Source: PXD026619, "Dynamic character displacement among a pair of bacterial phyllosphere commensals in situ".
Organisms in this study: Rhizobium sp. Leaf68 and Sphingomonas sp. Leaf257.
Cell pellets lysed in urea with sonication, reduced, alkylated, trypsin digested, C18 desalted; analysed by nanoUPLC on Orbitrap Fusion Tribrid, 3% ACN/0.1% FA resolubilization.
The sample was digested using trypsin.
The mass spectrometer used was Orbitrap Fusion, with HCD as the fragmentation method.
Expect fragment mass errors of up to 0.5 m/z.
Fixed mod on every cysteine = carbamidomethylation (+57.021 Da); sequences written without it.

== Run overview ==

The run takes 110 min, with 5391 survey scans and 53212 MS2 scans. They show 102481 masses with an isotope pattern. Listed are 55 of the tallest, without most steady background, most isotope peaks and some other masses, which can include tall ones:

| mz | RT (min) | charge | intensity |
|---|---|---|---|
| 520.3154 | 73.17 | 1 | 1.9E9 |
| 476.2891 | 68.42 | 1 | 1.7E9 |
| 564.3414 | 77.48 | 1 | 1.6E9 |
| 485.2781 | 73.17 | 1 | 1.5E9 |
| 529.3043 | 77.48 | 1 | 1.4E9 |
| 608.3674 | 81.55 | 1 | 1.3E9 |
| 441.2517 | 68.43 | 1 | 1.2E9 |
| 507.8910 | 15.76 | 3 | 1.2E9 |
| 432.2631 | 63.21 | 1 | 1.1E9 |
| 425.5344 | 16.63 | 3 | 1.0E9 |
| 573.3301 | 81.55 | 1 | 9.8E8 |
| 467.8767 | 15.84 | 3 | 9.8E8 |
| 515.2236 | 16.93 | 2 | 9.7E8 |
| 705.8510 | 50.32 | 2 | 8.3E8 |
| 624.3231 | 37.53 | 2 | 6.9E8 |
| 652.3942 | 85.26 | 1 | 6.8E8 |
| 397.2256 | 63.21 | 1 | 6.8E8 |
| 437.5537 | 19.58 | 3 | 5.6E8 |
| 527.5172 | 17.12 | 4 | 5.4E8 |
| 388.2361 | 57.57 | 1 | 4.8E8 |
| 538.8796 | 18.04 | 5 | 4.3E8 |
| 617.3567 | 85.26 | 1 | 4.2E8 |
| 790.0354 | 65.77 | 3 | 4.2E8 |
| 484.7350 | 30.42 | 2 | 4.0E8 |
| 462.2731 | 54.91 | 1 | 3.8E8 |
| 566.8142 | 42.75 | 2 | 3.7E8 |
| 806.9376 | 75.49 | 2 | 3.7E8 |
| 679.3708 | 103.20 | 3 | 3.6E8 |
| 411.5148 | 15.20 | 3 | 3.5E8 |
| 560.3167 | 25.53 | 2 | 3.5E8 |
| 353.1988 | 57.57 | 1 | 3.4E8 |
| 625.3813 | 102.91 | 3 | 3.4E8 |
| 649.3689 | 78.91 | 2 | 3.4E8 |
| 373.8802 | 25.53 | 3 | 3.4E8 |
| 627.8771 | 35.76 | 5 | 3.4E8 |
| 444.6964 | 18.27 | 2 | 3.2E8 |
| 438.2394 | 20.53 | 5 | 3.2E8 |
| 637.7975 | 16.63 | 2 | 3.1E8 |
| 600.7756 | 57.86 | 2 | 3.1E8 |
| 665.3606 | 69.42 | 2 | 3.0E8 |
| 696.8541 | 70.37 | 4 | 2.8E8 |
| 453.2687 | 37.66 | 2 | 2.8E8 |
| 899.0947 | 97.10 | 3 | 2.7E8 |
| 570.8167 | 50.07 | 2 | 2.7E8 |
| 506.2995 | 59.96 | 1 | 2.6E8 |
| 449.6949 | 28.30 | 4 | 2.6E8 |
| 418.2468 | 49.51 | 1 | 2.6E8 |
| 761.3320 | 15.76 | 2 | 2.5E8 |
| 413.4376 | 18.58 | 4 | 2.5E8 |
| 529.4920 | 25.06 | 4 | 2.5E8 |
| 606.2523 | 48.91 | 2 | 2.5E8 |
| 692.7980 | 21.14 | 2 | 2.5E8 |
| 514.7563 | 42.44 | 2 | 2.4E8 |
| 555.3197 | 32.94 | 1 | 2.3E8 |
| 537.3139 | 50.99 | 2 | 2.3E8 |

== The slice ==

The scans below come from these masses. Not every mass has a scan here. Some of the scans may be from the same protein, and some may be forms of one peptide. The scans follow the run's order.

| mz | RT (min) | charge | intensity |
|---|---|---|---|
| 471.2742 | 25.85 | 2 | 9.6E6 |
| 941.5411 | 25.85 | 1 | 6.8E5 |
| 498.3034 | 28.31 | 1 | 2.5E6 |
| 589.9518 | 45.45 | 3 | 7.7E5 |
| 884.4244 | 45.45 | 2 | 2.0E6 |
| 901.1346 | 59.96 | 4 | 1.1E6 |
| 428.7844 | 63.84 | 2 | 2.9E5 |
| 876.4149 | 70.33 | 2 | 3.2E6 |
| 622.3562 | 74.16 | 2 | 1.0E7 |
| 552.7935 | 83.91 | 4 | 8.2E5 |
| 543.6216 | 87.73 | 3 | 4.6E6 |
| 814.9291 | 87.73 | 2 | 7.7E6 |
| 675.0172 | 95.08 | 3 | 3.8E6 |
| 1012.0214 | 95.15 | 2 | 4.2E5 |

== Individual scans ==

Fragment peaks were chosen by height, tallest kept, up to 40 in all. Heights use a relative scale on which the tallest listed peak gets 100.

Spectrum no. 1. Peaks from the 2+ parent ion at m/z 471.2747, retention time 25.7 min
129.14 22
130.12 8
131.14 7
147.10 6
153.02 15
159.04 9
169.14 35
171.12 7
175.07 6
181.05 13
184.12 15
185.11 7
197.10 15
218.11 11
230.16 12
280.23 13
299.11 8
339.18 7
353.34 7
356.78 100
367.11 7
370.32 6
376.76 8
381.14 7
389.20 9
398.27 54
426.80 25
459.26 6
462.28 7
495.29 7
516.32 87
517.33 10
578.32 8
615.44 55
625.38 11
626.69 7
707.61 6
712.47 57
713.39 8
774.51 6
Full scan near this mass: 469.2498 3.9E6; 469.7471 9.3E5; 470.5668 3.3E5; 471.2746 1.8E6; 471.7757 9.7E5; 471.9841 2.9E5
Fragment matches: {"b2": 129.14, "y1": 147.10, "y2": 218.11, "b3": 230.16, "a4": 299.11, "y7(2+)": 356.78, "y8-H2O(2+) or a5": 398.27, "y9-H2O(2+)": 426.80, "y4": 459.26, "precursor-H2O(2+)": 462.28, "y5": 516.32, "y5+i": 517.33, "b7-H2O": 578.32, "y6": 615.44, "y7": 712.47, "y7+i": 713.39}
Match: AGTPVGLQAK
Assignment confidence: 99%
Protein: Adenylate kinase (adk, A0ABU5LVV6, Sphingomonas sanguinis)

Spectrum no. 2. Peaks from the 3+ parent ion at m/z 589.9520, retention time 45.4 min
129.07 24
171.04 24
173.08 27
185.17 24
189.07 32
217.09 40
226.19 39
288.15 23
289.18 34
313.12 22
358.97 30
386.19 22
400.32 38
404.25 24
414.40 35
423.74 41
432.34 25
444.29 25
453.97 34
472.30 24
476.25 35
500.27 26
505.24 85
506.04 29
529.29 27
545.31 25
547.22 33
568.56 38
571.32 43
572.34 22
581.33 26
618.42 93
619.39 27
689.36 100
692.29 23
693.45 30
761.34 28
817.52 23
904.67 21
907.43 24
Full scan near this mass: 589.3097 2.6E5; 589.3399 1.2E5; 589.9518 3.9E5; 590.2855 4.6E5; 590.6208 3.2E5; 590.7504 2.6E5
Fragment matches: {"y1-H2O": 129.07, "a2": 189.07, "b2": 217.09, "y3": 289.18, "y4-H2O": 386.19, "y4": 404.25, "b8-H2O(2+)": 423.74, "b9(2+)": 476.25, "y5": 505.24, "y5+i": 506.04, "b5": 529.29, "y6": 618.42, "y6+i": 619.39, "y7": 689.36, "b6": 692.29, "y8": 817.52}
Match: TDPQSYATSQAITDAAK
Assignment confidence: 99%
Protein: a variant or close relative of Peptidase S9 (SB4_03005, A0A147J246, Sphingomonas sanguinis)

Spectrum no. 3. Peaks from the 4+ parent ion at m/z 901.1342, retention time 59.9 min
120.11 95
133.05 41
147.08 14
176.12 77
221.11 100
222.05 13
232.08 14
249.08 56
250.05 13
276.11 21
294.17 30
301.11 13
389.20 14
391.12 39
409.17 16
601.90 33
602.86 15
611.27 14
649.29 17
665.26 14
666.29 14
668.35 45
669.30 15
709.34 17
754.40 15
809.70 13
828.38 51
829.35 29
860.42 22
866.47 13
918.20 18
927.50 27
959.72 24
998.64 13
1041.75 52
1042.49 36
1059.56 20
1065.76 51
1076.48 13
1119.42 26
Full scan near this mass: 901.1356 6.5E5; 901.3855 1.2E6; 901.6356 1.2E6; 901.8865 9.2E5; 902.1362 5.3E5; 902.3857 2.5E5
Fragment matches: {"imm(F)": 120.11, "y1": 147.08, "a2": 221.11, "b2": 249.08, "y2-H2O": 276.11, "y2": 294.17, "b3-H2O": 391.12, "b3": 409.17, "y10(2+)": 601.90, "y5": 611.27, "y6": 668.35, "y6+i": 669.30, "b6-H2O": 709.34, "y7": 828.38, "y7+i": 829.35, "y8": 927.50, "y28(3+)": 1041.75, "y9": 1042.49}
Match: FTCASCGAGYHDSFKPTQVEGVCDVCGSTEFK
Assignment confidence: 90%
Protein: Adenylate kinase (adk, A0ABU5LVV6, Sphingomonas sanguinis)

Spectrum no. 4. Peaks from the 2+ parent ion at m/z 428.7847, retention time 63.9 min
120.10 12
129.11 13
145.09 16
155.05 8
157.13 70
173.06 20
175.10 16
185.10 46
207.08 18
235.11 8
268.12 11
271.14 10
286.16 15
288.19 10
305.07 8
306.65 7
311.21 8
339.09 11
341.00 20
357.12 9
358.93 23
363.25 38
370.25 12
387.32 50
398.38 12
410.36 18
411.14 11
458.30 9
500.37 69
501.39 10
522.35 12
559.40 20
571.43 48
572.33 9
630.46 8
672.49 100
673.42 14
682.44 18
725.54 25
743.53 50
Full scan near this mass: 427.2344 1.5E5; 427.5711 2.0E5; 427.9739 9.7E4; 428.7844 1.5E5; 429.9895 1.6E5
Fragment matches: {"a2": 157.13, "b2": 185.10, "b3-H2O": 268.12, "b3": 286.16, "y2": 288.19, "b4": 357.12, "b7(2+) or y7-H2O(2+)": 363.25, "y3-NH3": 370.25, "y3": 387.32, "y4": 500.37, "y4+i": 501.39, "y5": 571.43, "y5+i": 572.33, "y6": 672.49, "y6+i": 673.42, "b7": 725.54, "y7": 743.53}
Match: IATAIVRL
Assignment confidence: 99%
Protein: Molybdenum ABC transporter ATP-binding protein (NS319_01315, A0A147I794, Sphingomonas sanguinis)

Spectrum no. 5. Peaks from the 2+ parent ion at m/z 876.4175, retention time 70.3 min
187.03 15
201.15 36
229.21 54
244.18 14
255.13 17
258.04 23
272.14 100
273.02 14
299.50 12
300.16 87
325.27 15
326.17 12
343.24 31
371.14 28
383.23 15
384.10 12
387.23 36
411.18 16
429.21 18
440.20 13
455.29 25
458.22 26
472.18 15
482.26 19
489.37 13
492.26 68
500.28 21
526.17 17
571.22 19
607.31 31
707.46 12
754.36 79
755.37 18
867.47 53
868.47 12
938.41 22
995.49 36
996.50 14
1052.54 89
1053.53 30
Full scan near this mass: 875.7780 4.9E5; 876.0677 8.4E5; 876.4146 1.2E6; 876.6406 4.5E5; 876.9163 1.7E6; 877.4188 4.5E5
Fragment matches: {"a2": 201.15, "b2": 229.21, "y2-NH3": 255.13, "y2 or a3": 272.14, "b3": 300.16, "a4": 343.24, "b4": 371.14, "a5": 472.18, "b5-H2O": 482.26, "y9-H2O(2+)": 489.37, "y4": 492.26, "b5": 500.28, "b6": 571.22, "y5": 607.31, "y6": 754.36, "y6+i": 755.37, "y8": 938.41, "y9": 995.49, "y9+i": 996.50, "y10": 1052.54, "y10+i": 1053.53}
Match: LDAAEAEGGAIFDGYPR
Assignment confidence: 99%
Protein: Adenylate kinase (adk, A0ABU5LVV6, Sphingomonas sanguinis)

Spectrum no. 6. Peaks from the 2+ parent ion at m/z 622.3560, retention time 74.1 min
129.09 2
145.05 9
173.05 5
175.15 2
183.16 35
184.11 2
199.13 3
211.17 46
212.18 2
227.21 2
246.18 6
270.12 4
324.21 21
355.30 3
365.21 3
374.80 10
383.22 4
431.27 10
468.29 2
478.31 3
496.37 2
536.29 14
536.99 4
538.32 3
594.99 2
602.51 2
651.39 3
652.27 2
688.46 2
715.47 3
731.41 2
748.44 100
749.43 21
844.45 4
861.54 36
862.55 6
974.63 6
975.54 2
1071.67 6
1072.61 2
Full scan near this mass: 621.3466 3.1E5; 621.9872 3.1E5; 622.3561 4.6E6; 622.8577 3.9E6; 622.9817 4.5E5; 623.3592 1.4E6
Fragment matches: {"a2": 145.05, "b2": 173.05, "y1": 175.15, "y2": 246.18, "b3": 270.12, "a4": 355.30, "b4-H2O": 365.21, "y6(2+)": 374.80, "b4": 383.22, "y7(2+)": 431.27, "a5": 468.29, "b5-H2O": 478.31, "b5": 496.37, "y9(2+)": 536.29, "y4": 538.32, "y5": 651.39, "y5+i": 652.27, "b7-H2O": 688.46, "y6-NH3": 731.41, "y6": 748.44, "y6+i": 749.43, "y7-NH3": 844.45, "y7": 861.54, "y7+i": 862.55, "y8": 974.63, "y8+i": 975.54, "y9": 1071.67, "y9+i": 1072.61}
Match: TAPILPIYEAR
Assignment confidence: 99%
Protein: Adenylate kinase (adk, A0ABU5LVV6, Sphingomonas sanguinis)

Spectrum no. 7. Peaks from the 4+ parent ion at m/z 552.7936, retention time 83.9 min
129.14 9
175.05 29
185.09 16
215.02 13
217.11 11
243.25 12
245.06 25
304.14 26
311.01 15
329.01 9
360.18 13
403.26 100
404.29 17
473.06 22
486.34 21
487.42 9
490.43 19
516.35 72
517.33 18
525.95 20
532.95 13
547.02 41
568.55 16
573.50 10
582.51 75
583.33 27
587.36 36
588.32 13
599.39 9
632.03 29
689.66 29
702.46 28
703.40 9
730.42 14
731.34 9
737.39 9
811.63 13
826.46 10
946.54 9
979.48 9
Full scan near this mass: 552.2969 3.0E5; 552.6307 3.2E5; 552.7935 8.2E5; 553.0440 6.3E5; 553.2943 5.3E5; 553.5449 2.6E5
Fragment matches: {"y1": 175.05, "y2": 304.14, "y3": 403.26, "y3+i": 404.29, "b9(2+)": 490.43, "y4": 516.35, "y4+i": 517.33, "b10(2+)": 547.02, "b11-H2O(2+)": 573.50, "b11(2+)": 582.51, "y5": 587.36, "y5+i": 588.32, "b12(2+)": 632.03, "b13(2+)": 689.66, "y6": 702.46, "y6+i": 703.40, "b7": 737.39, "b15(2+)": 811.63, "y8": 946.54, "b9": 979.48}
Match: GKSLDHVIELAVDEDALVER
Assignment confidence: 99%
Protein: Adenylate kinase (adk, A0ABU5LVV6, Sphingomonas sanguinis)

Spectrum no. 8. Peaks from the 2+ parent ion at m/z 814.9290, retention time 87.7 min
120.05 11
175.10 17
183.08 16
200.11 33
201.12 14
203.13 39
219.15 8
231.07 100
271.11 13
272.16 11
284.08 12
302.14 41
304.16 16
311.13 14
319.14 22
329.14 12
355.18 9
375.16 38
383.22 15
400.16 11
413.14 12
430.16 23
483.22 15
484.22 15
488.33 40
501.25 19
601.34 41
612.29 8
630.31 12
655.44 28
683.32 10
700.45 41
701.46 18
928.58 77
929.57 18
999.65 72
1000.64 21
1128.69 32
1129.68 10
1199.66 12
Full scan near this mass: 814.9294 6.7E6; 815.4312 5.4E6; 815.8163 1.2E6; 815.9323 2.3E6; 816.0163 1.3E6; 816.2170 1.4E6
Fragment matches: {"y1": 175.10, "a2": 203.13, "b2": 231.07, "b3-H2O": 284.08, "b3": 302.14, "y2": 304.16, "y3": 375.16, "b4-NH3": 413.14, "b4": 430.16, "b5-H2O": 483.22, "b5-NH3": 484.22, "y4": 488.33, "b5": 501.25, "y5": 601.34, "b6-H2O": 612.29, "b6": 630.31, "y12-H2O(2+)": 655.44, "b7-H2O": 683.32, "y6": 700.45, "y6+i": 701.46, "y8": 928.58, "y8+i": 929.57, "y9": 999.65, "y9+i": 1000.64, "y10": 1128.69, "y10+i": 1129.68, "y11": 1199.66}
Match: TEAQAEALDVLLAER
Assignment confidence: 99%
Protein: Adenylate kinase (adk, A0ABU5LVV6, Sphingomonas sanguinis)

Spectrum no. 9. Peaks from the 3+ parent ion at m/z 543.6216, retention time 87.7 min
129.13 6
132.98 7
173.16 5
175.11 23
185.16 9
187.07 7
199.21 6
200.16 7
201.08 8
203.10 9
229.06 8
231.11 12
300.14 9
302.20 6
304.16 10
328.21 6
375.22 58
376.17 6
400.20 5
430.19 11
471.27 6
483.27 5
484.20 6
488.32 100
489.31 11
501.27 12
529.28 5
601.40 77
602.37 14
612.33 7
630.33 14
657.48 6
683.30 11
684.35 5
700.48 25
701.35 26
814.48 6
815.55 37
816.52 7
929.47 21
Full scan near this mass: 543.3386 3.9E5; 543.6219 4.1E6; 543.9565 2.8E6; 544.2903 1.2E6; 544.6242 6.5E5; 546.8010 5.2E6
The same neutral mass as scan 8, at another charge and at about the same time. The peaks in common include that scan's b5, b6, y1, y2, y3, y4, y5 and y6.
Fragment matches: {"y1": 175.11, "a2": 203.10, "b2": 231.11, "b3": 302.20, "y2": 304.16, "y3": 375.22, "y3+i": 376.17, "b4": 430.19, "y4-NH3": 471.27, "b5-H2O": 483.27, "b5-NH3": 484.20, "y4": 488.32, "y4+i": 489.31, "b5": 501.27, "y5": 601.40, "y5+i": 602.37, "b6-H2O": 612.33, "b6": 630.33, "b7-H2O": 683.30, "y6": 700.48, "b7": 701.35, "b8": 814.48, "y7": 815.55, "y7+i": 816.52, "b9": 929.47}
Match: TEAQAEALDVLLAER
Assignment confidence: 99%
Protein: Adenylate kinase (adk, A0ABU5LVV6, Sphingomonas sanguinis)

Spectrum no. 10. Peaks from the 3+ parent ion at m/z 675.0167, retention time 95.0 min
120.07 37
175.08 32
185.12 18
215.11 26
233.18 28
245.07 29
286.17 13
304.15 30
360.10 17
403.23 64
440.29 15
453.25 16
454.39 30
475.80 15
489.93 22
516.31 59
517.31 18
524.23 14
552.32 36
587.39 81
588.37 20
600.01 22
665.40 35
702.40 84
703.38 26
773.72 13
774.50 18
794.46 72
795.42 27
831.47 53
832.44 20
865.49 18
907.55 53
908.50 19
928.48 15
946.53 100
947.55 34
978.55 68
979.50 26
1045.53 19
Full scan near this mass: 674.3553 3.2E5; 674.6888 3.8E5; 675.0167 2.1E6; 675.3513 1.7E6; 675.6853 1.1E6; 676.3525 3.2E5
Relative to scan 7, the neutral mass is about 185.12 Da lighter. The peaks in common include that scan's y1, y2, y3, y4, y5, y6 and y8. Shifted by that mass, divided by the ion's charge: scan 7's b7 to 552.32 (b5 here), b9 to 794.46 (b7 here), b10(2+) to 454.39 (b8(2+) here), b11(2+) to 489.93 (b9(2+) here).
Fragment matches: {"y1": 175.08, "y2-H2O": 286.17, "y2": 304.15, "y3": 403.23, "b4": 453.25, "b8(2+)": 454.39, "b9(2+)": 489.93, "y4": 516.31, "y4+i": 517.31, "b5": 552.32, "y5": 587.39, "y5+i": 588.37, "b6": 665.40, "y6": 702.40, "y6+i": 703.38, "b7": 794.46, "b7+i": 795.42, "y7": 831.47, "y7+i": 832.44, "b8": 907.55, "b8+i": 908.50, "y8-H2O": 928.48, "y8": 946.53, "y8+i": 947.55, "b9": 978.55, "b9+i": 979.50, "y9": 1045.53}
Match: SLDHVIELAVDEDALVER
Assignment confidence: 99%
Protein: Adenylate kinase (adk, A0ABU5LVV6, Sphingomonas sanguinis)

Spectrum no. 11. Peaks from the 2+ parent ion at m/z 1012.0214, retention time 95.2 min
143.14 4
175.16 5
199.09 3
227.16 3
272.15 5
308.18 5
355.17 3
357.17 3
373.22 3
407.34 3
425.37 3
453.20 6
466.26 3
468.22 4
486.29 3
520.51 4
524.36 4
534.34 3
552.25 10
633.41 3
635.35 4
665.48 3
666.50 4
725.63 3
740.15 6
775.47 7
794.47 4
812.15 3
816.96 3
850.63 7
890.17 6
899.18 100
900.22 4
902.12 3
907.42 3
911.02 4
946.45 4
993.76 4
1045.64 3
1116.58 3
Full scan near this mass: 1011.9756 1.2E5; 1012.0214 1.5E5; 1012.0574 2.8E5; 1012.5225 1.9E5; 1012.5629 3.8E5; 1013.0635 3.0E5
Same neutral mass as scan 10, in a different charge state and at about the same time. Recurring here: scan 10's b4, b5, b6, b7, b8, y1, y8 and y9.
Fragment matches: {"y1": 175.16, "b4": 453.20, "a5": 524.36, "b5-H2O": 534.34, "b5": 552.25, "b6": 665.48, "b7": 794.47, "b8": 907.42, "y8": 946.45, "y9": 1045.64, "y10": 1116.58}
Match: SLDHVIELAVDEDALVER
Assignment confidence: 90%
Protein: Adenylate kinase (adk, A0ABU5LVV6, Sphingomonas sanguinis)

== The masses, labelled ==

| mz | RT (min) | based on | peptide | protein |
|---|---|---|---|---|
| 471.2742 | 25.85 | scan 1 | AGTPVGLQAK | adk |
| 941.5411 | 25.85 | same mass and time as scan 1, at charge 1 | AGTPVGLQAK | adk |
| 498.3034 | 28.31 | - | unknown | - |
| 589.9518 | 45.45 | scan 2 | TDPQSYATSQAITDAAK | a variant or close relative of Peptidase S9 (A0A147J246) |
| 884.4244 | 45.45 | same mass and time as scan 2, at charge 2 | TDPQSYATSQAITDAAK | a variant or close relative of Peptidase S9 (A0A147J246) |
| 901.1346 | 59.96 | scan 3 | FTCASCGAGYHDSFKPTQVEGVCDVCGSTEFK | adk |
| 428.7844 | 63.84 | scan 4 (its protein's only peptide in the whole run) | IATAIVRL | Molybdenum ABC transporter ATP-binding protein (A0A147I794) (rests on one peptide) |
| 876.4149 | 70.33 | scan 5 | LDAAEAEGGAIFDGYPR | adk |
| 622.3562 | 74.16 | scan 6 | TAPILPIYEAR | adk |
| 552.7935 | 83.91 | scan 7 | GKSLDHVIELAVDEDALVER | adk |
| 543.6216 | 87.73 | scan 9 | TEAQAEALDVLLAER | adk |
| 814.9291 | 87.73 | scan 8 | TEAQAEALDVLLAER | adk |
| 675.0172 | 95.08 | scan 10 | SLDHVIELAVDEDALVER | adk |
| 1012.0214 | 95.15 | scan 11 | SLDHVIELAVDEDALVER | adk |

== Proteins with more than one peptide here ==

- Scans 1, 3, 5, 6, 7, 8, 9, 10 and 11: 7 peptides of Adenylate kinase (adk, A0ABU5LVV6, Sphingomonas sanguinis). These scans cover residues 41-50, 72-123, 128-159 and 180-190 of its 215 residues.